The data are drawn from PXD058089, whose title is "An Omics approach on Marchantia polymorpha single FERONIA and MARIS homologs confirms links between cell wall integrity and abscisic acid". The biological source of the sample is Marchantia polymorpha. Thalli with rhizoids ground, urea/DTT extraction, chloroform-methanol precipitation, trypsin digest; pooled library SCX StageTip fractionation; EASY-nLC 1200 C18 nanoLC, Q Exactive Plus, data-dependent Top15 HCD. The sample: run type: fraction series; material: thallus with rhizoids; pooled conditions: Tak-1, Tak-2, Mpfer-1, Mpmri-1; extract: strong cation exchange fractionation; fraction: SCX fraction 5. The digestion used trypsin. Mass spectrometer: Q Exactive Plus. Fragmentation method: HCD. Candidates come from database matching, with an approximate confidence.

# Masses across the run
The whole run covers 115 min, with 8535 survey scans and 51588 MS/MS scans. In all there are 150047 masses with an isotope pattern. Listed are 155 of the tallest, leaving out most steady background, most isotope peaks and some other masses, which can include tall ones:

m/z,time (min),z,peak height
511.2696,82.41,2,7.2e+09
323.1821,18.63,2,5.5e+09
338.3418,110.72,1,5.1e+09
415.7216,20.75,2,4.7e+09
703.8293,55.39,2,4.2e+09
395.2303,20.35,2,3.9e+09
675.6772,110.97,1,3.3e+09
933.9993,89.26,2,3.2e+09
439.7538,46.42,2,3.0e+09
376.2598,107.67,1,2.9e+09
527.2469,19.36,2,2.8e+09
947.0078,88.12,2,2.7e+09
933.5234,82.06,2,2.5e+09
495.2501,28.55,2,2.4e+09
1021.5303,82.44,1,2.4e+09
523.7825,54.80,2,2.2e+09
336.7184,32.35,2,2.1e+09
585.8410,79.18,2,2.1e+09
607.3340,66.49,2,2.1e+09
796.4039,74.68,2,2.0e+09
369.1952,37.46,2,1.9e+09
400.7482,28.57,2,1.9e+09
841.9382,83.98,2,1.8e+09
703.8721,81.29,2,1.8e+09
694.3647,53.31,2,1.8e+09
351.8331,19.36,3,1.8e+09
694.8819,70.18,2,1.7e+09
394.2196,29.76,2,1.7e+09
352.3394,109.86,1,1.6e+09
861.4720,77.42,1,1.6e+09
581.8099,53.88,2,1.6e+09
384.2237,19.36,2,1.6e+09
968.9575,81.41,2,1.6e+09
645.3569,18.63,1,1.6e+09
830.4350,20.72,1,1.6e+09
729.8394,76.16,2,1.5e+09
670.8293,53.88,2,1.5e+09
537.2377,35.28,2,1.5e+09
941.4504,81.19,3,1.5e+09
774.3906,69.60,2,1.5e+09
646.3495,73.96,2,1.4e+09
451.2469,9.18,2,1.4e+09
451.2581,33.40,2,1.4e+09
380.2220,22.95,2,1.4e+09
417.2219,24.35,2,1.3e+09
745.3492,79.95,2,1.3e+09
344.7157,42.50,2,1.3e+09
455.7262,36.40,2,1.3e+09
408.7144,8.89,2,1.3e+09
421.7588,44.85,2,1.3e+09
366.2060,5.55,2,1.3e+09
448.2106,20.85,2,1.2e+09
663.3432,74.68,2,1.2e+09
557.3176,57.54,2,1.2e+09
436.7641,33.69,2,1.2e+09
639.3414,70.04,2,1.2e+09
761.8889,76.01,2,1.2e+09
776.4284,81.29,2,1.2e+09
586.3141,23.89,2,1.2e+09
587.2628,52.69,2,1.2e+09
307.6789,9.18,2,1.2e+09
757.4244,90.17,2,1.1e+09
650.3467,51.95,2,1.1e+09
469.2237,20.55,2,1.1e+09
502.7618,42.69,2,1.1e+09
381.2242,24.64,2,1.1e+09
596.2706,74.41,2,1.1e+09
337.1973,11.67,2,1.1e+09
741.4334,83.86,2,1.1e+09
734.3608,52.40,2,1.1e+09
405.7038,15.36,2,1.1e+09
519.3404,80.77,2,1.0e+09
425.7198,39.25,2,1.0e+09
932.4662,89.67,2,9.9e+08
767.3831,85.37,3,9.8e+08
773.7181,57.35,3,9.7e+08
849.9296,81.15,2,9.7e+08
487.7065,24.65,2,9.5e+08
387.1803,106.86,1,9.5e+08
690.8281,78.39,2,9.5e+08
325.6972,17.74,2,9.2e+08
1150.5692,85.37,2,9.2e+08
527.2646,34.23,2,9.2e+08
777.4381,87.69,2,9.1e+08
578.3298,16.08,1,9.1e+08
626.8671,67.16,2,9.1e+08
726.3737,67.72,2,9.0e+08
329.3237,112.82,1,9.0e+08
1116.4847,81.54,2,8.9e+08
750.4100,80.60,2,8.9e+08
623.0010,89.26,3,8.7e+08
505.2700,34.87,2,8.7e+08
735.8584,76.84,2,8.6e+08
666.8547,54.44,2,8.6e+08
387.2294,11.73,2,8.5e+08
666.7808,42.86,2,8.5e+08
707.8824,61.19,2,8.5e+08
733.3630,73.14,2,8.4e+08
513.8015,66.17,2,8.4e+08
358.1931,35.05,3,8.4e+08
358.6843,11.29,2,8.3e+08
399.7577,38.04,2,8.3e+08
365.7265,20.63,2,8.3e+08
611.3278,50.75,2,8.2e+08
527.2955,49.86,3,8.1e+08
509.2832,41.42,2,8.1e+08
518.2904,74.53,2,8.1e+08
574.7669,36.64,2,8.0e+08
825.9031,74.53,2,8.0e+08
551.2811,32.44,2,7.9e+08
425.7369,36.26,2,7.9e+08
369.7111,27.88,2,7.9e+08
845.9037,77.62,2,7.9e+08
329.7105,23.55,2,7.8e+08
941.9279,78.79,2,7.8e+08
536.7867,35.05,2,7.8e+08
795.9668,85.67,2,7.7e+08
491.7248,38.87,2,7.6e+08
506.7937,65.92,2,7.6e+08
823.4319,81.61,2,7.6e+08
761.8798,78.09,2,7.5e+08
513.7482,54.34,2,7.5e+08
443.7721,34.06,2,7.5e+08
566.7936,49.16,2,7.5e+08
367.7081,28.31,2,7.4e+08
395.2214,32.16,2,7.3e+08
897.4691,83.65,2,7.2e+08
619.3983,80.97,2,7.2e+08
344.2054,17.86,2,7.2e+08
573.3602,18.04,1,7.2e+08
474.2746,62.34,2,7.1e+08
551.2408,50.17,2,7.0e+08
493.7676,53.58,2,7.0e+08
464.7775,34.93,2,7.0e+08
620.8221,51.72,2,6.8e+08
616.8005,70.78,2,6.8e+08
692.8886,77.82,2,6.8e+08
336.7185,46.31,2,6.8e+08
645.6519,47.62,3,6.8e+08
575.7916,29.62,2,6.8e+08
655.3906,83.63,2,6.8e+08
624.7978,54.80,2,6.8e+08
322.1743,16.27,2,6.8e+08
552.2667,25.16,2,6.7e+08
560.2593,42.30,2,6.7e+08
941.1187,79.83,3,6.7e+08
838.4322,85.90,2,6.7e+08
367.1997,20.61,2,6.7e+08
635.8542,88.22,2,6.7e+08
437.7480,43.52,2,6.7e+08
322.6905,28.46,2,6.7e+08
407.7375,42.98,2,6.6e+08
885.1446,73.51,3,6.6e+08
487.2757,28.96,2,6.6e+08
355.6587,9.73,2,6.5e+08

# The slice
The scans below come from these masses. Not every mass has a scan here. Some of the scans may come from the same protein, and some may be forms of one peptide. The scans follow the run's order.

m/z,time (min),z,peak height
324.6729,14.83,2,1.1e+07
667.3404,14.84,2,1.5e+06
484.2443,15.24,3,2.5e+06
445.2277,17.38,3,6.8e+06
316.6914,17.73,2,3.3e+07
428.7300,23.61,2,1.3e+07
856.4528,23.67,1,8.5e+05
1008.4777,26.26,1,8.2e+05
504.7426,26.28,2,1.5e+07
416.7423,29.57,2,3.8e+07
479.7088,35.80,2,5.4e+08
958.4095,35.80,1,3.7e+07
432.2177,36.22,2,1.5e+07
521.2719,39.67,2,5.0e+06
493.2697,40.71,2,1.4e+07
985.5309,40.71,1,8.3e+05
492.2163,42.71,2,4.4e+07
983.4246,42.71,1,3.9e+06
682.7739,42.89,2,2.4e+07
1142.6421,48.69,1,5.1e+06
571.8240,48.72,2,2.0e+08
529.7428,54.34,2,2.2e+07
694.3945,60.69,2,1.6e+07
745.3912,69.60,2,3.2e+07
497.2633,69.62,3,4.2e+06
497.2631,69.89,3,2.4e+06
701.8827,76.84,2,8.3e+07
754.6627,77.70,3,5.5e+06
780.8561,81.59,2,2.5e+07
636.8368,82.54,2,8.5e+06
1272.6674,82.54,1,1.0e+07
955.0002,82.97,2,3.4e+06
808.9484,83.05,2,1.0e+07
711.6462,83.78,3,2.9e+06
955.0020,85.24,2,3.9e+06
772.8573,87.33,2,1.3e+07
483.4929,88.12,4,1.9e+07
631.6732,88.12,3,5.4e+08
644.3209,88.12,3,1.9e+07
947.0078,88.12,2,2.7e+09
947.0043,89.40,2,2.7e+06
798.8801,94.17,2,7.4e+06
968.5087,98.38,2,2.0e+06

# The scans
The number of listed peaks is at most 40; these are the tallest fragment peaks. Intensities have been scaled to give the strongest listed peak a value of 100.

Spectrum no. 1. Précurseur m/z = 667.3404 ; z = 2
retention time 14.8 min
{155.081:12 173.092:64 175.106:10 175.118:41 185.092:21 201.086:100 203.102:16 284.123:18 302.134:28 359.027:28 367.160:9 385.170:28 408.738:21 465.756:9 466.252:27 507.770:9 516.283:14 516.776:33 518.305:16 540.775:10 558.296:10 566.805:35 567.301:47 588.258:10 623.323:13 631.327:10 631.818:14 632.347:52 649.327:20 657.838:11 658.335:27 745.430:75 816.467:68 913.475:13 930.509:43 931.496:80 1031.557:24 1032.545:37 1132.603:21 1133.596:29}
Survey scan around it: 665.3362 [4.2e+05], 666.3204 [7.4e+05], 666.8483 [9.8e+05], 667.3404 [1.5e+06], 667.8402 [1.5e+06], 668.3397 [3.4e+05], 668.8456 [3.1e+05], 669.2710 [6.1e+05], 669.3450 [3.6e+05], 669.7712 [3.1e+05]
Top candidate: AETTN[Deamidated]ALNNTKR
Chance of being right: 90%
Not ruled out: AETTNALNNTKR with an M+1 precursor (10%)
Matched peaks for the first candidate: a2 173.092 | int. TT-28 175.106 | y1 175.118 | int. TT-18 185.092 | b2 201.086 | int. TT 203.102 | b3-18 284.123 | b3 302.134 | b4-18 385.170 | y7(2+) 408.738 | y8(2+) 466.252 | y9-18(2+) 507.770 | y9(2+) 516.776 | y4 518.305 | y10-18(2+) 558.296 | y10(2+) 567.301 | y11(2+) 631.818 | y5 632.347 | p-18(2+) 658.335 | y6 745.430 | y7 816.467 | y8-18 913.475 | y8 931.496 | y9 1032.545 | y10 1133.596

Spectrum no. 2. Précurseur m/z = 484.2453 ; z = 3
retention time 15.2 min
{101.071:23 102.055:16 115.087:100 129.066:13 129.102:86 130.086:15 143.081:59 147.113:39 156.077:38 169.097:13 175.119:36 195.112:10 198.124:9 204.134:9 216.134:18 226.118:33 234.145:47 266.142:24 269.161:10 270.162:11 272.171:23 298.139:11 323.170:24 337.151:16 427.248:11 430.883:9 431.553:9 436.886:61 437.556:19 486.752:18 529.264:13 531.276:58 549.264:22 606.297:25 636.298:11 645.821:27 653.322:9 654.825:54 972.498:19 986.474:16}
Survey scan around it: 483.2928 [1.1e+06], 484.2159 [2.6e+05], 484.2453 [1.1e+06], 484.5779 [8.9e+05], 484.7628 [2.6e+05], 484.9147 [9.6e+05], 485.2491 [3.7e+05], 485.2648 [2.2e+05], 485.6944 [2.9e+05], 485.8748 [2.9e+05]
Top candidate: no peptide assigned

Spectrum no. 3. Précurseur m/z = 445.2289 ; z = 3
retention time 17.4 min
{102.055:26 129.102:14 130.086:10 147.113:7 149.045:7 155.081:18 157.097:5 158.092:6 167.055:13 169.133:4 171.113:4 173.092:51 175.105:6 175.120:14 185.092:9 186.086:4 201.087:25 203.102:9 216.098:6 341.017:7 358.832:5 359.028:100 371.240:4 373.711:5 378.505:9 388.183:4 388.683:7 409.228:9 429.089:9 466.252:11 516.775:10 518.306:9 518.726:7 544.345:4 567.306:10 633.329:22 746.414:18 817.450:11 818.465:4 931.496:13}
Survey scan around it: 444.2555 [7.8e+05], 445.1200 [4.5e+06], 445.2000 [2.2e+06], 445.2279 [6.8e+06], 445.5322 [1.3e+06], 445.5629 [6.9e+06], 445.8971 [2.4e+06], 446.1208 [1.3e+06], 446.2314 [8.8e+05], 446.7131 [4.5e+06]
Same neutral mass as scan 1, in a different charge state, but 3 min later. A modification may sit on another residue here, which would move the fragments between the two sites. The peaks in common include that scan's b2, y1, y4, y8, y8(2+), y9(2+) and y10(2+).
Top candidate: AETTNALN[Deamidated]NTKR
Chance of being right: 95%
Matched peaks: imm. E 102.055 | y1-17 158.092 | a2 173.092 | y1 175.120 | int. TT-18 185.092 | int. NA 186.086 | b2 201.087 | int. TT 203.102 | int. TN 216.098 | y6(2+) 373.711 | int. TTNA 388.183 | y7(2+) 409.228 | y8(2+) 466.252 | y9(2+) 516.775 | y4 518.306 | y10(2+) 567.306 | y5 633.329 | y6 746.414 | y7 817.450 | y8 931.496

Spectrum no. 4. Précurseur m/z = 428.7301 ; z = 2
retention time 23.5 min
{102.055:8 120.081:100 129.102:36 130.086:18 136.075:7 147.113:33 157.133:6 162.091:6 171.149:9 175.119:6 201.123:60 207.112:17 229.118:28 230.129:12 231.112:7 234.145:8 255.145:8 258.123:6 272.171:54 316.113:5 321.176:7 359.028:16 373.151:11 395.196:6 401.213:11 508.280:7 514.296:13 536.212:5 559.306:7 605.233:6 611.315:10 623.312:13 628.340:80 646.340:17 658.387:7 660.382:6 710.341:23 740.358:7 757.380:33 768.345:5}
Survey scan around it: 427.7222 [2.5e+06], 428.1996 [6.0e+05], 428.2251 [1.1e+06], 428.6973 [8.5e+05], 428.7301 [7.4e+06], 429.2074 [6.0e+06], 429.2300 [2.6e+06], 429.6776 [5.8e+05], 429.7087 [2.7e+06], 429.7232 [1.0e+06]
Top candidate: VENLEPR
Chance of being right: 99%
Matched peaks: imm. E 102.055 | y1 175.119 | a2 201.123 | b2 229.118 | y2-17 255.145 | y2 272.171 | y3 401.213 | y4 514.296 | y5-17 611.315 | y5 628.340 | y6-17 740.358 | y6 757.380

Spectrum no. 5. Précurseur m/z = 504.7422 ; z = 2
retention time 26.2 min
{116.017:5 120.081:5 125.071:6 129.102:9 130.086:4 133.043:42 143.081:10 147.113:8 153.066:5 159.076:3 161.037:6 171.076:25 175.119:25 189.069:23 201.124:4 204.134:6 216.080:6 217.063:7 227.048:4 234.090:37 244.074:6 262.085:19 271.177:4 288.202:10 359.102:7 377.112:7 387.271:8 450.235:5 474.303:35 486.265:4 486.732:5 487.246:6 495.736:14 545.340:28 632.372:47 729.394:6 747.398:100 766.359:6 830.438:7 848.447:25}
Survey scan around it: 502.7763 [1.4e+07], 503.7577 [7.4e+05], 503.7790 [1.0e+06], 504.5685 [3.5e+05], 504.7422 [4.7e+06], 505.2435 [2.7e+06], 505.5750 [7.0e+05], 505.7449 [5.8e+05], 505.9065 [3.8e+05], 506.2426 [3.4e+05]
Top candidate: C[Carbamidomethyl]TDSASVLR
Chance of being right: 99%
Matched peaks: a1 133.043 | int. SA 159.076 | y1 175.119 | a2 234.090 | b2-18 244.074 | b2 262.085 | y2-17 271.177 | y2 288.202 | b3-18 359.102 | b3 377.112 | y3 387.271 | y4 474.303 | p-18(2+) 495.736 | y5 545.340 | y6 632.372 | y7-18 729.394 | y7 747.398 | y8-18 830.438 | y8 848.447

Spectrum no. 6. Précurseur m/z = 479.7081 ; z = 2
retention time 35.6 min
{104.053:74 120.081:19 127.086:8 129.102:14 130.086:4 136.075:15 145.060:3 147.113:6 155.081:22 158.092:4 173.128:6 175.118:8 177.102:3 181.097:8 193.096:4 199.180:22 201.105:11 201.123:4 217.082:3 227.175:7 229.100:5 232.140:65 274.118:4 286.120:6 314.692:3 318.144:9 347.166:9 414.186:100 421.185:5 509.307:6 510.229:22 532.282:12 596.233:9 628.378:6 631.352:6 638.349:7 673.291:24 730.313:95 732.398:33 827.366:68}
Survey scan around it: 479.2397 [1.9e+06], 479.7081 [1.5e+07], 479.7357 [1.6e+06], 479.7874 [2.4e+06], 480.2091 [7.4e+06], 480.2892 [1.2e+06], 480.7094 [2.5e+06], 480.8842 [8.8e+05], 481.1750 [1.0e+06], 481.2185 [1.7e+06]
Top candidate: MPGYYDGR
Chance of being right: 99%
Matched peaks: imm. M 104.053 | int. PG-28 127.086 | imm. Y 136.075 | int. PG 155.081 | y1-17 158.092 | y1 175.118 | a2 201.105 | b2 229.100 | y2 232.140 | b3 286.120 | int. PGY 318.144 | y3 347.166 | y7(2+) 414.186 | y4 510.229 | int. PGYYD 596.233 | y5 673.291 | y6 730.313 | y7 827.366

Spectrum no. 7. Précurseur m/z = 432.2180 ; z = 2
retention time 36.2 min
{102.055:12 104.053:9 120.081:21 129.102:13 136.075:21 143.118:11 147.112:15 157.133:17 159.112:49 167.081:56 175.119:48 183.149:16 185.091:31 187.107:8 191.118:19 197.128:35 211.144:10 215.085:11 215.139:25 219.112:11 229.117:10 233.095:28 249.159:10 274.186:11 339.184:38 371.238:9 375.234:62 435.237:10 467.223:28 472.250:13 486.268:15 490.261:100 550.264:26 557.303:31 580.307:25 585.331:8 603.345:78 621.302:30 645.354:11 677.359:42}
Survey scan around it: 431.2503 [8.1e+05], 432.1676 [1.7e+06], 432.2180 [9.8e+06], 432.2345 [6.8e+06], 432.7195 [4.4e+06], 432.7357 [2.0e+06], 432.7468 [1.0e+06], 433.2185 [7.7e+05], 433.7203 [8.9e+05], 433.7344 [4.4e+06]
Top candidate: EMLDTVR
Chance of being right: 95%
Matched peaks: a1 102.055 | imm. M 104.053 | y1 175.119 | a2 233.095 | y2 274.186 | y3 375.234 | y4-18 472.250 | y4 490.261 | y5-18 585.331 | y5 603.345

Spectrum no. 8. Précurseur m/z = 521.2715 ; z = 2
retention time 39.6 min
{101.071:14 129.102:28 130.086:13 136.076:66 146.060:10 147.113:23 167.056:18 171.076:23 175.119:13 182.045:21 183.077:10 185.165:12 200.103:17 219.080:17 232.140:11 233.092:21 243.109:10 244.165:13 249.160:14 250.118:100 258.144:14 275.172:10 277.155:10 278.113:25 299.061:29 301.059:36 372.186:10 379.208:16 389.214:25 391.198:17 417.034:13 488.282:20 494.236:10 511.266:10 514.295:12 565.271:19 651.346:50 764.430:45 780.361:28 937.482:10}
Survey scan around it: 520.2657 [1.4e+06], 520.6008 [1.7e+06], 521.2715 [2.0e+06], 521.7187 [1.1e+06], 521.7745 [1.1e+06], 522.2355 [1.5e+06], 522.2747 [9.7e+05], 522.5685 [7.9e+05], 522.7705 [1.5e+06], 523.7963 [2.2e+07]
Top candidate: NYLYVNQK
Chance of being right: 99%
Matched peaks: imm. Q 101.071 | y1-18 129.102 | y1-17 130.086 | imm. Y 136.076 | y1 147.113 | int. NQ 243.109 | int. YL-28 249.160 | a2 250.118 | y2-17 258.144 | y2 275.172 | int. YL 277.155 | b2 278.113 | y3-17 372.186 | y3 389.214 | b3 391.198 | y4 488.282 | y5 651.346 | y6 764.430

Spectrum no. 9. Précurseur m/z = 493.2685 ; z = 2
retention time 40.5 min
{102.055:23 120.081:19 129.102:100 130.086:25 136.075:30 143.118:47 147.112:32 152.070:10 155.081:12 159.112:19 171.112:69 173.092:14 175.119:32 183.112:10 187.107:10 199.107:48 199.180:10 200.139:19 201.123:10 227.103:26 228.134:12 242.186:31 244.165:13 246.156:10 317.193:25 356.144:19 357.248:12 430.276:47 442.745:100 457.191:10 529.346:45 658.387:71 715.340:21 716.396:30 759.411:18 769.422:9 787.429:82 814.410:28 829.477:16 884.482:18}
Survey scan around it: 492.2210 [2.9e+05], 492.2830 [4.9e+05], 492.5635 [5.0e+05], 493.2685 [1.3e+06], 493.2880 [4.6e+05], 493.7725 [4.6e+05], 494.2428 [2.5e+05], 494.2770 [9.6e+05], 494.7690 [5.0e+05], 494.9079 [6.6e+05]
Top candidate: TPEEVLAAR
Chance of being right: 99%
Matched peaks: imm. E 102.055 | a2 171.112 | y1 175.119 | b2 199.107 | int. PE 227.103 | y2 246.156 | y3 317.193 | int. PEE 356.144 | y4 430.276 | y8(2+) 442.745 | b4 457.191 | y5 529.346 | y6 658.387 | y7-18 769.422 | y7 787.429 | y8 884.482

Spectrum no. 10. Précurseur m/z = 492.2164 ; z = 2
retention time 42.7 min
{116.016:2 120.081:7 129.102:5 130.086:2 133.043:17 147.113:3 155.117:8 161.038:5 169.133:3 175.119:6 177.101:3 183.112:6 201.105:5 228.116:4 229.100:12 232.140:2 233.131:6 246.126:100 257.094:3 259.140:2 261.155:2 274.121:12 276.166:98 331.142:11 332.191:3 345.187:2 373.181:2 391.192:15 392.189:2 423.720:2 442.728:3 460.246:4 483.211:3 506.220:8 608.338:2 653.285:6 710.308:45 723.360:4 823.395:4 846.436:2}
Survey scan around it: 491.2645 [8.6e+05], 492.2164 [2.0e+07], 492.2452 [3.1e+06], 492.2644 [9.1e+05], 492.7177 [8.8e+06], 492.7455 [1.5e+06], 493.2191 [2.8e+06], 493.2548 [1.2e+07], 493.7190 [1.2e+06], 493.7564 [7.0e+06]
Top candidate: C[Carbamidomethyl]LGFDN[Deamidated]TR
Chance of being right: 99%
Matched peaks: imm. F 120.081 | a1 133.043 | y1 175.119 | a2 246.126 | y2-17 259.140 | b2 274.121 | y2 276.166 | b3 331.142 | y3-18 373.181 | y3 391.192 | p-18(2+) 483.211 | y4 506.220 | y5 653.285 | y6 710.308 | y7 823.395

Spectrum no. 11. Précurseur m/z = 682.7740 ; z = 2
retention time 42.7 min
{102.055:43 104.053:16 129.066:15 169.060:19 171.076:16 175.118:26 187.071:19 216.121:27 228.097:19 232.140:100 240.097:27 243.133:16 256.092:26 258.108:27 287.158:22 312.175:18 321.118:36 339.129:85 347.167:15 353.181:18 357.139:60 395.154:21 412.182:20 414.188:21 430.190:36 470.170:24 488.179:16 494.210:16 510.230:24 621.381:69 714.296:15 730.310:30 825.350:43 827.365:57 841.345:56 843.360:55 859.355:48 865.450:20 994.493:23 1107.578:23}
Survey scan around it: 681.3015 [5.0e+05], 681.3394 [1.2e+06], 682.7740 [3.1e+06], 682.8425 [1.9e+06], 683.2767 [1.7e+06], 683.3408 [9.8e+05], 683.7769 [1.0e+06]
Against scan 6, this peptide measures about 406.13 Da heavier. Shared peaks include that scan's y1, y2, y3, y4 and y6.
Top candidate: EGSTM[Oxidation]P[Oxidation]GYYDGR
Chance of being right: 75%
Not ruled out: another sequence or form (25%)
Matched peaks: a1 102.055 | imm. M 104.053 | b2-18 169.060 | y1 175.118 | b2 187.071 | y2 232.140 | b3-18 256.092 | y3 347.167 | b4-18 357.139 | y4 510.230 | y6 730.310 | y7-18 825.350 | y7 843.360

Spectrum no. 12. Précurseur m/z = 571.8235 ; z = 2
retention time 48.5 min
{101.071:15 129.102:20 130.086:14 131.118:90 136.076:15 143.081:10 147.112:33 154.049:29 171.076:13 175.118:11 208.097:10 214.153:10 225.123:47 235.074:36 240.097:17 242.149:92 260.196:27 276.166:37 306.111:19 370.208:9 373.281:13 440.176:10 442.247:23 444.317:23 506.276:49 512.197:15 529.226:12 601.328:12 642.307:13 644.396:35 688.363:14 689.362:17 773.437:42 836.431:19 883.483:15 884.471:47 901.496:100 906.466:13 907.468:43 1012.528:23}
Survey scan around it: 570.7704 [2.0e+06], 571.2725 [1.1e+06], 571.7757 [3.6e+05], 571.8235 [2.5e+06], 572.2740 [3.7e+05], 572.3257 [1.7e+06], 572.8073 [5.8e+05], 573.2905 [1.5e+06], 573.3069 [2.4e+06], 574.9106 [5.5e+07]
Top candidate: LQQEAEAIIK
Chance of being right: 99%
Matched peaks: imm. Q 101.071 | y1-18 129.102 | y1-17 130.086 | y1 147.112 | a2 214.153 | b2-17 225.123 | b2 242.149 | y2 260.196 | b3 370.208 | y3 373.281 | y8-18(2+) 442.247 | y4 444.317 | y9-18(2+) 506.276 | y6 644.396 | y7 773.437 | y8-18 883.483 | y8-17 884.471 | y8 901.496 | y9-17 1012.528

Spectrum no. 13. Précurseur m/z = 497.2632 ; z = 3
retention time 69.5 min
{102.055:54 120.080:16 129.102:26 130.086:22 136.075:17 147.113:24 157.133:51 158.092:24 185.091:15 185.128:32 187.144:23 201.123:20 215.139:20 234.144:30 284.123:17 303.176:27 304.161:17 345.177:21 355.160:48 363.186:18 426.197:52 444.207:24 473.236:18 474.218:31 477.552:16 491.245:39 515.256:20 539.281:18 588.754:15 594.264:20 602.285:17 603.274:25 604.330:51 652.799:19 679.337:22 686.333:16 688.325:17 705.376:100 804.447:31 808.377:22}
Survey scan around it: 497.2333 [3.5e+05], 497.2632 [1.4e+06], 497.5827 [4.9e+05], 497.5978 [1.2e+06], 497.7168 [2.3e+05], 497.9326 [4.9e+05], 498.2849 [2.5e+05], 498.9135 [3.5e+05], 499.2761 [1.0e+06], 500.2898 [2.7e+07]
Top candidate: ETAAALEVTLQESK
Chance of being right: 99%
Matched peaks: a1 102.055 | y1-18 129.102 | y1-17 130.086 | y1 147.113 | int. AL-28 157.133 | int. AL 185.128 | int. TL-28 187.144 | int. VT 201.123 | int. TL 215.139 | y2 234.144 | b3-18 284.123 | y3-18 345.177 | b4-18 355.160 | y3 363.186 | b5-18 426.197 | b5 444.207 | y4-18 473.236 | y4-17 474.218 | y4 491.245 | b6-18 539.281 | y5 604.330 | b7 686.333 | y6 705.376 | y7 804.447

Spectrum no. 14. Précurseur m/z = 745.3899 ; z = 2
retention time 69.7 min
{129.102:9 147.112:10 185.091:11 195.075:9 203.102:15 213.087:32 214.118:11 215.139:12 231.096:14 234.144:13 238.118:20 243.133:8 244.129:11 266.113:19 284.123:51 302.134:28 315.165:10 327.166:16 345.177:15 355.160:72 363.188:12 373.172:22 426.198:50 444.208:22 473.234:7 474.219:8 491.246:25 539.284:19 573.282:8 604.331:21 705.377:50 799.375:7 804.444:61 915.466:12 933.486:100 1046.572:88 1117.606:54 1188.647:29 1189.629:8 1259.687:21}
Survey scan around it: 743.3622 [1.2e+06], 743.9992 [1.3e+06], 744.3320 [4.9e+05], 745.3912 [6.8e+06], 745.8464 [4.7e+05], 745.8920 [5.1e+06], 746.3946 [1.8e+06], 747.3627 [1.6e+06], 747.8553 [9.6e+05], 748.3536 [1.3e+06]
Same neutral mass as scan 13, in a different charge state and at about the same time. The peaks in common include scan 13's b5, y1, y2, y3, y4, y5, y6 and y7.
Top candidate: ETAAALEVTLQESK
Chance of being right: 99%
Matched peaks: y1-18 129.102 | y1 147.112 | a2 203.102 | b2-18 213.087 | int. AAA 214.118 | int. TL 215.139 | b2 231.096 | y2 234.144 | int. LE 243.133 | int. TAA 244.129 | b3-18 284.123 | b3 302.134 | int. TAAA 315.165 | y3-18 345.177 | b4-18 355.160 | y3 363.188 | b4 373.172 | b5-18 426.198 | b5 444.208 | y4-18 473.234 | y4-17 474.219 | y4 491.246 | b6-18 539.284 | y5 604.331 | y6 705.377 | y7 804.444 | y8-18 915.466 | y8 933.486 | y9 1046.572 | y10 1117.606 | y11 1188.647 | y12 1259.687

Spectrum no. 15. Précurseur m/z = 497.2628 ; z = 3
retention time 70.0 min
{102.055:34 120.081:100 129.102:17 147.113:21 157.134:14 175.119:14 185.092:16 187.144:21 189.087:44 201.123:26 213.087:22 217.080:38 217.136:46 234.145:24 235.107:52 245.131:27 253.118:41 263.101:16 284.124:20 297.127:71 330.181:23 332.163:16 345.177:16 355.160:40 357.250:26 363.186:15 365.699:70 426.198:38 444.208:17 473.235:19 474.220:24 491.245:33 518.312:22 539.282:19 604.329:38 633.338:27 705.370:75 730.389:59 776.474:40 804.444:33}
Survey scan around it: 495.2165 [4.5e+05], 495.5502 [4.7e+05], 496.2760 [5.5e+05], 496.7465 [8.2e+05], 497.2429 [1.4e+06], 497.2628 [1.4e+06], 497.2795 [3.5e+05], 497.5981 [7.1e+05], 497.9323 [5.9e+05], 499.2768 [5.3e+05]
The same precursor as scan 13. Shared peaks include that scan's b5, y1, y2, y3, y4, y5, y6 and y7.
Top candidate: ETAAALEVTLQESK
Chance of being right: 99%
Matched peaks: a1 102.055 | y1-18 129.102 | y1 147.113 | b2-18 213.087 | y2 234.145 | b3-18 284.124 | y3-18 345.177 | b4-18 355.160 | y3 363.186 | b5-18 426.198 | b5 444.208 | y4-18 473.235 | y4-17 474.220 | y4 491.245 | b6-18 539.282 | y5 604.329 | y6 705.370 | y7 804.444

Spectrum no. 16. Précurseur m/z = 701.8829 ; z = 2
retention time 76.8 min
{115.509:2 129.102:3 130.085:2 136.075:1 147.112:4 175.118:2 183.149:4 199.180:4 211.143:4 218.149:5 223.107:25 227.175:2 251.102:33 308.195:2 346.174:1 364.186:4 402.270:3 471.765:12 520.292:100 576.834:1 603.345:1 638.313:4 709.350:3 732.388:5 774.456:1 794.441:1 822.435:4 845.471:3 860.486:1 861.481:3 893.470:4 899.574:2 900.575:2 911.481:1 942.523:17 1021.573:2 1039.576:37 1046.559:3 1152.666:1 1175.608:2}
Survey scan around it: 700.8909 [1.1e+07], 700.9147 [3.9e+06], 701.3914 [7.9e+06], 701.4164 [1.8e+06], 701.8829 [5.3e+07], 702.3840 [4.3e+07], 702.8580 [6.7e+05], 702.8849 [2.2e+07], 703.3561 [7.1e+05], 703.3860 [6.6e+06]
Top candidate: SYLPPLSQDALAK
Chance of being right: 99%
Matched peaks: y1-18 129.102 | y1-17 130.085 | imm. Y 136.075 | y1 147.112 | int. LP-28 183.149 | int. LP 211.143 | y2 218.149 | a2 223.107 | b2 251.102 | int. LPP 308.195 | b3-18 346.174 | b3 364.186 | y4 402.270 | y9(2+) 471.765 | y10(2+) 520.292 | y11(2+) 576.834 | int. PPLSQD 638.313 | y7 732.388 | y8 845.471 | y9 942.523 | y10-18 1021.573 | y10 1039.576 | y11 1152.666

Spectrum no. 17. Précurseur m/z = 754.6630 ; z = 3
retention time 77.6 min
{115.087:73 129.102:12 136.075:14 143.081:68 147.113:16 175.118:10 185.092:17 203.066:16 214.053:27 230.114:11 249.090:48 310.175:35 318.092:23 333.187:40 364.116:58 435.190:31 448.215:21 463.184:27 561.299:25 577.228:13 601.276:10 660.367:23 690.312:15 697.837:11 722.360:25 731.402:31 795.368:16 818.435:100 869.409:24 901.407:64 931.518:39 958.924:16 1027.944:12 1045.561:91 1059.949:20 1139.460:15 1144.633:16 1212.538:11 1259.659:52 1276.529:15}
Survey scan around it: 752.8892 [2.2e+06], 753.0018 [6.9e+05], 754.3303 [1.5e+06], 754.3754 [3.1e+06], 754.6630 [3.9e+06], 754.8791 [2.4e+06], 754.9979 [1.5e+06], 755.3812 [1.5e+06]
Top candidate: AASDDPDTVLHYEFM[Oxidation]QDYK with an M+1 precursor
Chance of being right: 99%
Matched peaks: a2 115.087 | y1-18 129.102 | imm. Y 136.075 | b2 143.081 | y1 147.113 | b3 230.114 | y2 310.175 | int. SDD 318.092 | y12(2+) 795.368 | y14-64(2+) 869.409 | y14(2+) 901.407 | y15(2+) 958.924 | y17-64(2+) 1027.944 | y17(2+) 1059.949 | y8 1139.460 | y9-64 1212.538 | y9 1276.529

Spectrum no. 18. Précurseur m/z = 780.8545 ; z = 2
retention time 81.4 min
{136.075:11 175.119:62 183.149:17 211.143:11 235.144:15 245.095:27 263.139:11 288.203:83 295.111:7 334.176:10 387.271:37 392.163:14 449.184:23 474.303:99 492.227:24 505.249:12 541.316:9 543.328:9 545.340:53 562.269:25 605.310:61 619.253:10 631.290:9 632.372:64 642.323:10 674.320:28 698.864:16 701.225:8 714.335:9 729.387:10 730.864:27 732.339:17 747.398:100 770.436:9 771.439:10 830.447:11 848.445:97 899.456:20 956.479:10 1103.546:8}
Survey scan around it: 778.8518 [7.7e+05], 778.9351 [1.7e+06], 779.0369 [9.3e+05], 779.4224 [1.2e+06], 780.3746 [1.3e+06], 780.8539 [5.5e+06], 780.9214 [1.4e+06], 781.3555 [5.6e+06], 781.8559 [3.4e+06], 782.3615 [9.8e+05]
Compared with scan 5, the neutral mass is about 552.22 Da heavier. Shared peaks include that scan's y1, y2, y3, y4, y5, y6, y7 and y8.
Top candidate: LPM[Oxidation]FGC[Trioxidation]TDSASVLR
Chance of being right: 90%
Matched peaks: y1 175.119 | a2 183.149 | b2 211.143 | int. PM[Oxidation] 245.095 | y2 288.203 | int. M[Oxidation]F 295.111 | y3 387.271 | int. PM[Oxidation]F 392.163 | int. PM[Oxidation]FG 449.184 | y4 474.303 | b4 505.249 | y5 545.340 | b5 562.269 | y6 632.372 | int. PM[Oxidation]FGC[Trioxidation]T 701.225 | y7-18 729.387 | y7 747.398 | y8 848.445

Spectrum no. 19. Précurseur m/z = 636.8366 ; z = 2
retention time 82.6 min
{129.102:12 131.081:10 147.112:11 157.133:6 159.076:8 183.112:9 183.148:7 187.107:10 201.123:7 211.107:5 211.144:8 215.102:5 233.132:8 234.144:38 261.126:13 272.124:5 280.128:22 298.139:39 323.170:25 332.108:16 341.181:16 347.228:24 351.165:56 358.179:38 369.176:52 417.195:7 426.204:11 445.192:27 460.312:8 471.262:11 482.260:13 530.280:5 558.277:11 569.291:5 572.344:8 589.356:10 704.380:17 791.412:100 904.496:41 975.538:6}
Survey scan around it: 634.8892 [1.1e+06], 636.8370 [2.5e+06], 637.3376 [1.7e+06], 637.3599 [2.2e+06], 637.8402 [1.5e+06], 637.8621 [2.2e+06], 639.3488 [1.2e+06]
Top candidate: [Gln->pyro-Glu]-QVSALSDEIISK
Chance of being right: 99%
Matched peaks: y1-18 129.102 | int. SA-28 131.081 | y1 147.112 | int. SA 159.076 | a2 183.112 | int. VS 187.107 | int. LS 201.123 | b2 211.107 | y2 234.144 | b3-18 280.128 | b3 298.139 | int. SDE 332.108 | a4 341.181 | y3 347.228 | b4-18 351.165 | b4 369.176 | int. LSDE 445.192 | y4 460.312 | b5 482.260 | b6 569.291 | y5 589.356 | y6 704.380 | y7 791.412 | y8 904.496 | y9 975.538

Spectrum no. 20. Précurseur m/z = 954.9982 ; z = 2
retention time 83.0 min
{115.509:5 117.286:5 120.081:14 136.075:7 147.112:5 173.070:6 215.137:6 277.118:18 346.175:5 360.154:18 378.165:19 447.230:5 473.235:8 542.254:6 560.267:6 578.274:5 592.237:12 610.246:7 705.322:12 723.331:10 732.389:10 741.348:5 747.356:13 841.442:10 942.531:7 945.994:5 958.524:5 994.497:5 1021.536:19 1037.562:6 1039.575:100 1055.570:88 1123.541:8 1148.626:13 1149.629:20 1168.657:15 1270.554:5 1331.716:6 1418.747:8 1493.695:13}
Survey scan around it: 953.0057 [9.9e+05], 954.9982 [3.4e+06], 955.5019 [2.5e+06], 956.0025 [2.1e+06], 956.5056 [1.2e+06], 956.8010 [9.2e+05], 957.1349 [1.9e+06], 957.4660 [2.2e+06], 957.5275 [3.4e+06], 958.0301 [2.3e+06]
Top candidate: FETLSYLPP[Oxidation]LSQDALAK
Chance of being right: 40%
Not ruled out: FETLSYLP[Oxidation]PLSQDALAK (30%); another sequence or form (30%)
Matched peaks for the first candidate: imm. F 120.081 | imm. Y 136.075 | y1 147.112 | int. TL 215.137 | b2 277.118 | b3-18 360.154 | b3 378.165 | b4-18 473.235 | b5-18 560.267 | b6-18 723.331 | y7 732.389 | b6 741.348 | p-18(2+) 945.994 | y9 958.524 | y10-18 1037.562 | y10 1055.570 | y11 1168.657 | y12 1331.716 | y13 1418.747

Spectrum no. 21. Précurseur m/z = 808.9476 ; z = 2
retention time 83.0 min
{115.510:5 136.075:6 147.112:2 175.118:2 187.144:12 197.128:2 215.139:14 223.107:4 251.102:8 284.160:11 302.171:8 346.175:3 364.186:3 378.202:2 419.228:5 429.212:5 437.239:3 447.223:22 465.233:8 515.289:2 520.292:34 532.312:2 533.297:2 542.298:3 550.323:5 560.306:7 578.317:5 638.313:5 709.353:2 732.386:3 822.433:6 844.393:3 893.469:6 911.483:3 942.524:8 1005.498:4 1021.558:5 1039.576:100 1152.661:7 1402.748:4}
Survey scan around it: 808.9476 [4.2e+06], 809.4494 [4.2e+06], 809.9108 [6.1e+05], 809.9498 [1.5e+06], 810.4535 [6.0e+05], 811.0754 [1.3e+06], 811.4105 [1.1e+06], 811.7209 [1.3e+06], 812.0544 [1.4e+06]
Against scan 16, this peptide measures about 214.13 Da heavier. Recurring here: scan 16's y1, y7, y9, y10, y10(2+) and y11. Moved by the same mass: that scan's b2 to 465.233 (b4 here), b3 to 578.317 (b5 here).
Top candidate: TLSYLPPLSQDALAK
Chance of being right: 99%
Matched peaks: imm. Y 136.075 | y1 147.112 | a2 187.144 | b2-18 197.128 | b2 215.139 | int. SY-28 223.107 | int. SY 251.102 | b3-18 284.160 | b3 302.171 | int. LSY-18 346.175 | int. LSY 364.186 | a4 437.239 | b4-18 447.223 | b4 465.233 | y10(2+) 520.292 | a5 550.323 | b5-18 560.306 | b5 578.317 | int. PPLSQD 638.313 | y7 732.386 | y9 942.524 | y10-18 1021.558 | y10 1039.576 | y11 1152.661 | y13 1402.748

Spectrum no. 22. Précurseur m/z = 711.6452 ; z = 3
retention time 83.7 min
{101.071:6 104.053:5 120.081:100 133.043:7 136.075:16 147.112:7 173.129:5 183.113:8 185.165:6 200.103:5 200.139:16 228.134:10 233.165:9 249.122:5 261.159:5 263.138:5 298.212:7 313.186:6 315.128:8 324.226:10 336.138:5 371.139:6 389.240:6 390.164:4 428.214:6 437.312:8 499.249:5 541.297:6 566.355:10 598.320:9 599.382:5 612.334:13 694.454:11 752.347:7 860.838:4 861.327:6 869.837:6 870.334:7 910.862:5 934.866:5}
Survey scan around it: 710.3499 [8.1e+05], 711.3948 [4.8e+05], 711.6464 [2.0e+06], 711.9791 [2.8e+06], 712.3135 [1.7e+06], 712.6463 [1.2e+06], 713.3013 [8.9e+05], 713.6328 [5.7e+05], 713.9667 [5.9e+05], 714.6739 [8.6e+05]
Top candidate: no reliable match

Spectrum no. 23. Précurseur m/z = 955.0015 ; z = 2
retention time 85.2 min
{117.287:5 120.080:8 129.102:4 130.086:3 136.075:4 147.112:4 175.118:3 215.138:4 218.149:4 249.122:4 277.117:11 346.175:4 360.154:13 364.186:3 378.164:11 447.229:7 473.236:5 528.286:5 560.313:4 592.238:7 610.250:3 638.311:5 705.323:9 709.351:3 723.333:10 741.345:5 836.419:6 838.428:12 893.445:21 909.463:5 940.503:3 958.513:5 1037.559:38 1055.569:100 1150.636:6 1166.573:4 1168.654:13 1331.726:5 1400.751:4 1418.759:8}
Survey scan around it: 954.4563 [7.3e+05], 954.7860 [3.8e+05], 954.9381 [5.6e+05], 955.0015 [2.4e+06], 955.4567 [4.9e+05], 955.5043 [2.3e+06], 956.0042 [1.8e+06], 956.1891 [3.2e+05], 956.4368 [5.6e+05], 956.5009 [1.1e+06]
Top candidate: FETLSYLPP[Oxidation]LSQDALAK
Chance of being right: 65%
Not ruled out: another sequence or form (35%)
Matched peaks: imm. F 120.080 | y1-18 129.102 | y1-17 130.086 | imm. Y 136.075 | y1 147.112 | int. TL 215.138 | y2 218.149 | a2 249.122 | b2 277.117 | int. LSY-18 346.175 | b3-18 360.154 | int. LSY 364.186 | b3 378.164 | b4-18 473.236 | y10(2+) 528.286 | b6-18 723.333 | b6 741.345 | b7-18 836.419 | y9-18 940.503 | y9 958.513 | y10-18 1037.559 | y10 1055.569 | y11-18 1150.636 | y11 1168.654 | y12 1331.726 | y13-18 1400.751 | y13 1418.759

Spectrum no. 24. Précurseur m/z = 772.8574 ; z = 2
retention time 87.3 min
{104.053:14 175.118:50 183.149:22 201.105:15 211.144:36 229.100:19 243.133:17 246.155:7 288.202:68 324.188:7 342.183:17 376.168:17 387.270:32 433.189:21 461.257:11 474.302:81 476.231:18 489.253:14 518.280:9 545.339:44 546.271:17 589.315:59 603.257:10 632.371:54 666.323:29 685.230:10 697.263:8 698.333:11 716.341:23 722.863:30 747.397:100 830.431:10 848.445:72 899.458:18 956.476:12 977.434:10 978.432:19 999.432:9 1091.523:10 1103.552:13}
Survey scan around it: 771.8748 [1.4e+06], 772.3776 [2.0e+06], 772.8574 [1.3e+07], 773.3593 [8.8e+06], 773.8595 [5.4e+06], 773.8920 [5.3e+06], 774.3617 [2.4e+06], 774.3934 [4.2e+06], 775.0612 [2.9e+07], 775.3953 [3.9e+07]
Relative to scan 18, this peptide measures about 15.99 Da lighter. The peaks in common include that scan's y1, y2, y3, y4, y5, y6, y7 and y8. Shifted by that mass: that scan's b4 to 489.253, b5 to 546.271.
Top candidate: LPMFGC[Trioxidation]TDSASVLR
Chance of being right: 90%
Matched peaks: imm. M 104.053 | y1 175.118 | a2 183.149 | int. PM-28 201.105 | b2 211.144 | int. PM 229.100 | y2 288.202 | b3 342.183 | int. PMF 376.168 | y3 387.270 | int. PMFG 433.189 | a4 461.257 | y4 474.302 | b4 489.253 | a5 518.280 | y5 545.339 | b5 546.271 | y6 632.371 | int. PMFGC[Trioxidation]T 685.230 | b6 697.263 | y7 747.397 | y8-18 830.431 | y8 848.445 | y9 999.432

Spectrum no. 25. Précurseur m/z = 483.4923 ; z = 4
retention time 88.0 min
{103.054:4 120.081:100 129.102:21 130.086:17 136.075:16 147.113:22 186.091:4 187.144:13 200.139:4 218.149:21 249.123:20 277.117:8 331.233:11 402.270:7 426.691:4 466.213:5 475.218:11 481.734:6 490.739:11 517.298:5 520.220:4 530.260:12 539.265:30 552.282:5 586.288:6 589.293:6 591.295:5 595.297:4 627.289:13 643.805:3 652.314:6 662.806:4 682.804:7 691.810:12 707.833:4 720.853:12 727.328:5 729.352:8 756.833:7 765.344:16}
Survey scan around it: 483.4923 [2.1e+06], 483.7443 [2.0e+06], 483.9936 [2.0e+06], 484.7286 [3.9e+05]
Compared with scan 16, this peptide measures about 528.19 Da heavier. The peaks in common include that scan's y1, y2 and y4.
Top candidate: FETLSYLPPLSQDALAK, carrying a calcium ion in place of two protons (+37.947 Da) at an undetermined site
Chance of being right: 90%
Matched peaks: imm. F 120.081 | y1-18 129.102 | y1-17 130.086 | imm. Y 136.075 | y1 147.113 | y2-18 200.139 | y2 218.149 | a2 249.123 | b2 277.117 | y3 331.233 | y4 402.270 | y9-18(2+) 481.734 | y9(2+) 490.739 | y10-18(2+) 530.260 | y10(2+) 539.265 | y13(2+) 720.853

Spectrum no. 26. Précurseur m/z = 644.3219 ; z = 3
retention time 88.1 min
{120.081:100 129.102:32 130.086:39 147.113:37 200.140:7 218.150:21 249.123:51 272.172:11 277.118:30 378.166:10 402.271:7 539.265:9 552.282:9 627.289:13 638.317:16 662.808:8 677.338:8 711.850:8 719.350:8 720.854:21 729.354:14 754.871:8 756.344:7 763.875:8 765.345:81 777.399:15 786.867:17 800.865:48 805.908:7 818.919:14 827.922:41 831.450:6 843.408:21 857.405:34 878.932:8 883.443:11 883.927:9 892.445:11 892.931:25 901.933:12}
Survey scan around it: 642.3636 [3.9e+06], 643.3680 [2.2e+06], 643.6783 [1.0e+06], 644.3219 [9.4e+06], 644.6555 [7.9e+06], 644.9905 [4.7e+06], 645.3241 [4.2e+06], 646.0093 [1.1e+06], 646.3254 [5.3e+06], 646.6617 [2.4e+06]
Same neutral mass as scan 25, at another charge and at about the same time. A modification may sit on another residue here, which would move the fragments between the two sites. Recurring here: that scan's b2, y1, y2, y4, y10(2+) and y13(2+).
Top candidate: FETLSYLPPLSQDALAK and a potassium ion in place of a proton (+37.956 Da), position not fixed by the fragments
Chance of being right: 90%
Matched peaks: imm. F 120.081 | y1-18 129.102 | y1-17 130.086 | y1 147.113 | y2-18 200.140 | y2 218.150 | a2 249.123 | b2 277.118 | b3 378.166 | y4 402.271 | y10(2+) 539.265 | y15(3+) 552.282 | p-18(3+) 638.317 | y12(2+) 677.338 | y13-18(2+) 711.850 | y13(2+) 720.854 | y14(2+) 777.399 | y15-18(2+) 818.919 | y15(2+) 827.922 | y8 883.443 | y16-17(2+) 883.927 | y16(2+) 892.445

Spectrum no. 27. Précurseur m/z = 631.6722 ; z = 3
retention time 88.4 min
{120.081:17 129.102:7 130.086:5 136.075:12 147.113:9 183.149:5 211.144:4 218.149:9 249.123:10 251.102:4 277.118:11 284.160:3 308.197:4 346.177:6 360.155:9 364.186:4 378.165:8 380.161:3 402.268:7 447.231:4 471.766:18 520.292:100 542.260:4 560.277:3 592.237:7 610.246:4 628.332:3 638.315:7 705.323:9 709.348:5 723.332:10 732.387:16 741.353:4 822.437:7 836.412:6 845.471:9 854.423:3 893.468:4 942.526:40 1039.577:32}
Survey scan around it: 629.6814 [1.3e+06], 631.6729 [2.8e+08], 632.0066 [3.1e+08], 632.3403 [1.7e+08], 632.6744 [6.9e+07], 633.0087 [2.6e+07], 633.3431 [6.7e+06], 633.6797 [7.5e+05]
Compared with scan 25, this peptide measures about 37.95 Da lighter. The peaks in common include scan 25's b2, y1, y2 and y4. Moved by the same mass, divided by the ion's charge: scan 25's y9(2+) to 471.766, y10(2+) to 520.292.
Top candidate: FETLSYLPPLSQDALAK
Chance of being right: 99%
Matched peaks: imm. F 120.081 | y1-18 129.102 | y1-17 130.086 | imm. Y 136.075 | y1 147.113 | int. LP-28 183.149 | int. LP 211.144 | y2 218.149 | a2 249.123 | int. SY 251.102 | b2 277.118 | int. LPP 308.197 | int. LSY-18 346.177 | b3-18 360.155 | int. LSY 364.186 | b3 378.165 | y4 402.268 | y9(2+) 471.766 | y10(2+) 520.292 | b5-18 560.277 | y6-17 628.332 | int. PPLSQD 638.315 | b6-18 723.332 | y7 732.387 | b7-18 836.412 | y8 845.471 | b7 854.423 | y9 942.526 | y10 1039.577

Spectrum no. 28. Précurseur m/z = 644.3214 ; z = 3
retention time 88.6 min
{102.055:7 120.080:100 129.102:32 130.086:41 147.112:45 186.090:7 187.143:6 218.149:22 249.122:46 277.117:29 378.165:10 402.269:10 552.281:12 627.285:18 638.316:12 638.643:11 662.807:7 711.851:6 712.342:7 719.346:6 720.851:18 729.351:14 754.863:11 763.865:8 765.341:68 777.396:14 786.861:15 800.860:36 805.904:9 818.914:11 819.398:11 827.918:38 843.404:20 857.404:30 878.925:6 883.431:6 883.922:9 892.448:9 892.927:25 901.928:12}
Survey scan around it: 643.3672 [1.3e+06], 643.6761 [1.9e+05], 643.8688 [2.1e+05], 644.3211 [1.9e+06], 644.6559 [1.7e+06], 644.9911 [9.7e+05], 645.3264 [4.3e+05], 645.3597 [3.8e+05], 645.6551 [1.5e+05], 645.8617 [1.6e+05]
The same neutral mass as scan 25, in a different charge state. Recurring here: scan 25's b2, y1, y2, y4 and y13(2+).
Top candidate: FETLSYLPPLSQDALAK with a calcium ion in place of two protons (+37.947 Da) (unlocalised)
Chance of being right: 90%
Matched peaks: imm. E 102.055 | imm. F 120.080 | y1-18 129.102 | y1-17 130.086 | y1 147.112 | y2 218.149 | a2 249.122 | b2 277.117 | b3 378.165 | y4 402.269 | y15(3+) 552.281 | p-18(3+) 638.316 | p-17(3+) 638.643 | y13-18(2+) 711.851 | y13-17(2+) 712.342 | y13(2+) 720.851 | y14(2+) 777.396 | y15-18(2+) 818.914 | y15-17(2+) 819.398 | y15(2+) 827.918 | y16-17(2+) 883.922

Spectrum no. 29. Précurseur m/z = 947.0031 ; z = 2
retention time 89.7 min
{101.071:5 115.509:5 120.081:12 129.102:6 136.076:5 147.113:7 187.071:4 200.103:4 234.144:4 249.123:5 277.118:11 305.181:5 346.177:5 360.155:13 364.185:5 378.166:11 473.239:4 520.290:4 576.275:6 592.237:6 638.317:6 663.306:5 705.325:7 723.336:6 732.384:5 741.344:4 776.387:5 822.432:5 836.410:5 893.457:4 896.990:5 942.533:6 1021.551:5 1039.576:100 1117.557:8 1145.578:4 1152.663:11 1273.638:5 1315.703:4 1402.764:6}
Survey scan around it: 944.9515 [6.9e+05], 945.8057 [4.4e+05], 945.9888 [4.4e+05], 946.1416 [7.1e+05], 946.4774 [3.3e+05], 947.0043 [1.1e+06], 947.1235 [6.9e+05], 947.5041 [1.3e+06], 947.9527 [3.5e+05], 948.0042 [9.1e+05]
The same neutral mass as scan 27, in a different charge state. Recurring here: that scan's b2, b3, y1, y7, y9, y10 and y10(2+).
Top candidate: FETLSYLPPLSQDALAK
Chance of being right: 99%
Matched peaks: imm. Q 101.071 | imm. F 120.081 | y1-18 129.102 | imm. Y 136.076 | y1 147.113 | int. DA 187.071 | a2 249.123 | b2 277.118 | int. LSY-18 346.177 | b3-18 360.155 | int. LSY 364.185 | b3 378.166 | b4-18 473.239 | y10(2+) 520.290 | int. PPLSQD 638.317 | b6-18 723.336 | y7 732.384 | b6 741.344 | b7-18 836.410 | y9 942.533 | y10 1039.576 | y11 1152.663 | y13 1402.764

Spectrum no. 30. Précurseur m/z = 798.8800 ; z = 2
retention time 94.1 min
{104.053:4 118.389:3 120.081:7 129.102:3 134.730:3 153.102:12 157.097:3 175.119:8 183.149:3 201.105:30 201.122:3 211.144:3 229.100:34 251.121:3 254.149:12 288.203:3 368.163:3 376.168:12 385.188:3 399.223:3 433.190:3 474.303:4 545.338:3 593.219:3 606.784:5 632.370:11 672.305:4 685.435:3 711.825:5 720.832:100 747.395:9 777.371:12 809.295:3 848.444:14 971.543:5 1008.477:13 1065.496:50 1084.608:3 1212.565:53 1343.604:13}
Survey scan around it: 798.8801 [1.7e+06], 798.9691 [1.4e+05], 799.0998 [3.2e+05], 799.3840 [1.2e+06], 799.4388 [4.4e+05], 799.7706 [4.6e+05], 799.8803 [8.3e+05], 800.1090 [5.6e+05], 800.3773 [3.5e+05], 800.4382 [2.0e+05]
Compared with scan 24, the neutral mass is about 52.05 Da heavier. Recurring here: scan 24's y1, y2, y4, y5, y6, y7 and y8.
Top candidate: [Carbamyl]-LPMFGC[Carbamidomethyl]TDSASVLR
Chance of being right: 80%
Not ruled out: another sequence or form (20%)
Matched peaks: imm. M 104.053 | imm. F 120.081 | a1 129.102 | b1 157.097 | y1 175.119 | int. PM-28 201.105 | int. PM 229.100 | b2 254.149 | y2 288.203 | int. PMF 376.168 | b3 385.188 | int. PMFG 433.190 | y4 474.303 | y5 545.338 | int. PMFGC[Carbamidomethyl] 593.219 | y11(2+) 606.784 | y6 632.370 | y12(2+) 672.305 | y13-18(2+) 711.825 | y13(2+) 720.832 | y7 747.395 | y8 848.444 | y9 1008.477 | y10 1065.496 | y11 1212.565 | y12 1343.604

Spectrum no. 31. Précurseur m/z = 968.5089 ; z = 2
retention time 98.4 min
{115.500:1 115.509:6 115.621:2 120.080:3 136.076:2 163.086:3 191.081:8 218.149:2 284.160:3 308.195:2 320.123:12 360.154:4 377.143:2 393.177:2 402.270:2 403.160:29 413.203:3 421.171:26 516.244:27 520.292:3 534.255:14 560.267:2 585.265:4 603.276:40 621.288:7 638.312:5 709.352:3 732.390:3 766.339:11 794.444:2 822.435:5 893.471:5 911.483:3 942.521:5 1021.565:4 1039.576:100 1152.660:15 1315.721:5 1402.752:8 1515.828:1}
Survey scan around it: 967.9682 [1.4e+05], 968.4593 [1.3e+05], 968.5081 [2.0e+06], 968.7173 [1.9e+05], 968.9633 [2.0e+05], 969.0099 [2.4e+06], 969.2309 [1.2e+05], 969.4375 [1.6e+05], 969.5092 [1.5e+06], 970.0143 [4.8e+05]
Compared with scan 27, the neutral mass is about 43.01 Da heavier. Shared peaks include scan 27's y2, y4, y7, y9, y10 and y10(2+). Shifted by that mass: that scan's b2 to 320.123, b3 to 421.171.
Top candidate: [Carbamyl]-FETLSYLPPLSQDALAK
Chance of being right: 90%
Matched peaks: imm. F 120.080 | imm. Y 136.076 | a1 163.086 | b1 191.081 | y2 218.149 | int. LPP 308.195 | b2 320.123 | a3 393.177 | y4 402.270 | b3-18 403.160 | b3 421.171 | b4-18 516.244 | y10(2+) 520.292 | b4 534.255 | b5-18 603.276 | b5 621.288 | int. PPLSQD 638.312 | y7 732.390 | b6-18 766.339 | y9 942.521 | y10-18 1021.565 | y10 1039.576 | y11 1152.660 | y12 1315.721 | y13 1402.752 | y14 1515.828

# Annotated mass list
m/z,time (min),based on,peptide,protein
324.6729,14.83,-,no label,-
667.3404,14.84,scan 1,AETTN[Deamidated]ALNNTKR,"ATP synthase subunit b', chloroplastic (A0A176W4E8)"
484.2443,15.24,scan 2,no label,-
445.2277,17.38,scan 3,AETTNALN[Deamidated]NTKR,"ATP synthase subunit b', chloroplastic (A0A176W4E8)"
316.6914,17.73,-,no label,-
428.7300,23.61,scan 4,VENLEPR,Coenzyme F420 hydrogenase/dehydrogenase beta subunit C-terminal domain-containing protein (A0AAF6BVH7)
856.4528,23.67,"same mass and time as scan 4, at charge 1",VENLEPR,Coenzyme F420 hydrogenase/dehydrogenase beta subunit C-terminal domain-containing protein (A0AAF6BVH7)
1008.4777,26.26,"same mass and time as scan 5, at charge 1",C[Carbamidomethyl]TDSASVLR,Ribulose bisphosphate carboxylase small subunit domain-containing protein (A0AAF6B6U5)
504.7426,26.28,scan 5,C[Carbamidomethyl]TDSASVLR,Ribulose bisphosphate carboxylase small subunit domain-containing protein (A0AAF6B6U5)
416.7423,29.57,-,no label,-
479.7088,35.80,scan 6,MPGYYDGR,Ribulose bisphosphate carboxylase small subunit domain-containing protein (A0AAF6B6U5)
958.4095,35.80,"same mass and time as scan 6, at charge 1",MPGYYDGR,Ribulose bisphosphate carboxylase small subunit domain-containing protein (A0AAF6B6U5)
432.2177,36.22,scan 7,EMLDTVR,Coenzyme F420 hydrogenase/dehydrogenase beta subunit C-terminal domain-containing protein (A0AAF6BVH7)
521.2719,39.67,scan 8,NYLYVNQK,Coenzyme F420 hydrogenase/dehydrogenase beta subunit C-terminal domain-containing protein (A0AAF6BVH7)
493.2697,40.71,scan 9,TPEEVLAAR,Coenzyme F420 hydrogenase/dehydrogenase beta subunit C-terminal domain-containing protein (A0AAF6BVH7)
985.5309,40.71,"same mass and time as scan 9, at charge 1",TPEEVLAAR,Coenzyme F420 hydrogenase/dehydrogenase beta subunit C-terminal domain-containing protein (A0AAF6BVH7)
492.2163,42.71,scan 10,C[Carbamidomethyl]LGFDN[Deamidated]TR,Ribulose bisphosphate carboxylase small subunit domain-containing protein (A0AAF6B6U5)
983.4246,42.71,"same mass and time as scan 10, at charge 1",C[Carbamidomethyl]LGFDN[Deamidated]TR,Ribulose bisphosphate carboxylase small subunit domain-containing protein (A0AAF6B6U5)
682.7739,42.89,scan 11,EGSTM[Oxidation]P[Oxidation]GYYDGR (uncertain),"Ribulose bisphosphate carboxylase small subunit domain-containing protein (A0AAF6B6U5), if the peptide is right"
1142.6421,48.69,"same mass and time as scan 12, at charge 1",LQQEAEAIIK,"ATP synthase subunit b', chloroplastic (A0A176W4E8)"
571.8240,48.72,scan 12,LQQEAEAIIK,"ATP synthase subunit b', chloroplastic (A0A176W4E8)"
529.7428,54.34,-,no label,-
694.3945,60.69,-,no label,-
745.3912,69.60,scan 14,ETAAALEVTLQESK,"ATP synthase subunit b', chloroplastic (A0A176W4E8)"
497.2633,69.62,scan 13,ETAAALEVTLQESK,"ATP synthase subunit b', chloroplastic (A0A176W4E8)"
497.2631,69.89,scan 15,ETAAALEVTLQESK,"ATP synthase subunit b', chloroplastic (A0A176W4E8)"
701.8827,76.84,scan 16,SYLPPLSQDALAK,Ribulose bisphosphate carboxylase small subunit domain-containing protein (A0AAF6B6U5)
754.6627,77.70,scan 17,AASDDPDTVLHYEFM[Oxidation]QDYK with an M+1 precursor,Coenzyme F420 hydrogenase/dehydrogenase beta subunit C-terminal domain-containing protein (A0AAF6BVH7)
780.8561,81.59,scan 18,LPM[Oxidation]FGC[Trioxidation]TDSASVLR,Ribulose bisphosphate carboxylase small subunit domain-containing protein (A0AAF6B6U5)
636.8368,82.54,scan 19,[Gln->pyro-Glu]-QVSALSDEIISK,"ATP synthase subunit b', chloroplastic (A0A176W4E8)"
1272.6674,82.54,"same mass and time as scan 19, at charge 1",[Gln->pyro-Glu]-QVSALSDEIISK,"ATP synthase subunit b', chloroplastic (A0A176W4E8)"
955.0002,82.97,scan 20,FETLSYLPP[Oxidation]LSQDALAK (only a guess),"Ribulose bisphosphate carboxylase small subunit domain-containing protein (A0AAF6B6U5), if the peptide is right"
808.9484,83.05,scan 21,TLSYLPPLSQDALAK,Ribulose bisphosphate carboxylase small subunit domain-containing protein (A0AAF6B6U5)
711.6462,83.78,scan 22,no label,-
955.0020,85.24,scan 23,FETLSYLPP[Oxidation]LSQDALAK (uncertain),"Ribulose bisphosphate carboxylase small subunit domain-containing protein (A0AAF6B6U5), if the peptide is right"
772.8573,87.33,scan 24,LPMFGC[Trioxidation]TDSASVLR,Ribulose bisphosphate carboxylase small subunit domain-containing protein (A0AAF6B6U5)
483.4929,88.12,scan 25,"FETLSYLPPLSQDALAK plus a calcium ion in place of two protons (+37.947 Da), site not determined",Ribulose bisphosphate carboxylase small subunit domain-containing protein (A0AAF6B6U5)
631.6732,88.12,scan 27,FETLSYLPPLSQDALAK,Ribulose bisphosphate carboxylase small subunit domain-containing protein (A0AAF6B6U5)
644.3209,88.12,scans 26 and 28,"FETLSYLPPLSQDALAK and a potassium ion in place of a proton (+37.956 Da), position not fixed by the fragments",Ribulose bisphosphate carboxylase small subunit domain-containing protein (A0AAF6B6U5)
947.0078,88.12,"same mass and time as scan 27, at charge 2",FETLSYLPPLSQDALAK,Ribulose bisphosphate carboxylase small subunit domain-containing protein (A0AAF6B6U5)
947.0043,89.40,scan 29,FETLSYLPPLSQDALAK,Ribulose bisphosphate carboxylase small subunit domain-containing protein (A0AAF6B6U5)
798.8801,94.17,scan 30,[Carbamyl]-LPMFGC[Carbamidomethyl]TDSASVLR (uncertain),"Ribulose bisphosphate carboxylase small subunit domain-containing protein (A0AAF6B6U5), if the peptide is right"
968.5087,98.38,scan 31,[Carbamyl]-FETLSYLPPLSQDALAK,Ribulose bisphosphate carboxylase small subunit domain-containing protein (A0AAF6B6U5)

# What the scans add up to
- Scans 1, 3, 12, 13, 14, 15 and 19: 4 peptides of ATP synthase subunit b', chloroplastic (AXG93_3911s1640, A0A176W4E8). These scans cover residues 245-254, 258-283 and 311-322 of its 328 residues.
- Scans 4, 7, 8, 9 and 17: 5 peptides of Coenzyme F420 hydrogenase/dehydrogenase beta subunit C-terminal domain-containing protein (Mp_7g02790, A0AAF6BVH7). These scans cover residues 100-106, 182-190, 260-278, 353-359 and 431-438 of its 474 residues.
- Scans 5, 6, 10, 16, 18, 21, 24, 25, 26, 27, 28, 29 and 31: 7 peptides of Ribulose bisphosphate carboxylase small subunit domain-containing protein (Mp_4g06040, A0AAF6B6U5). These scans cover residues 116-123, 130-143, 160-167 and 178-194 of its 248 residues. Scans 11, 20, 23 and 30 may belong here too.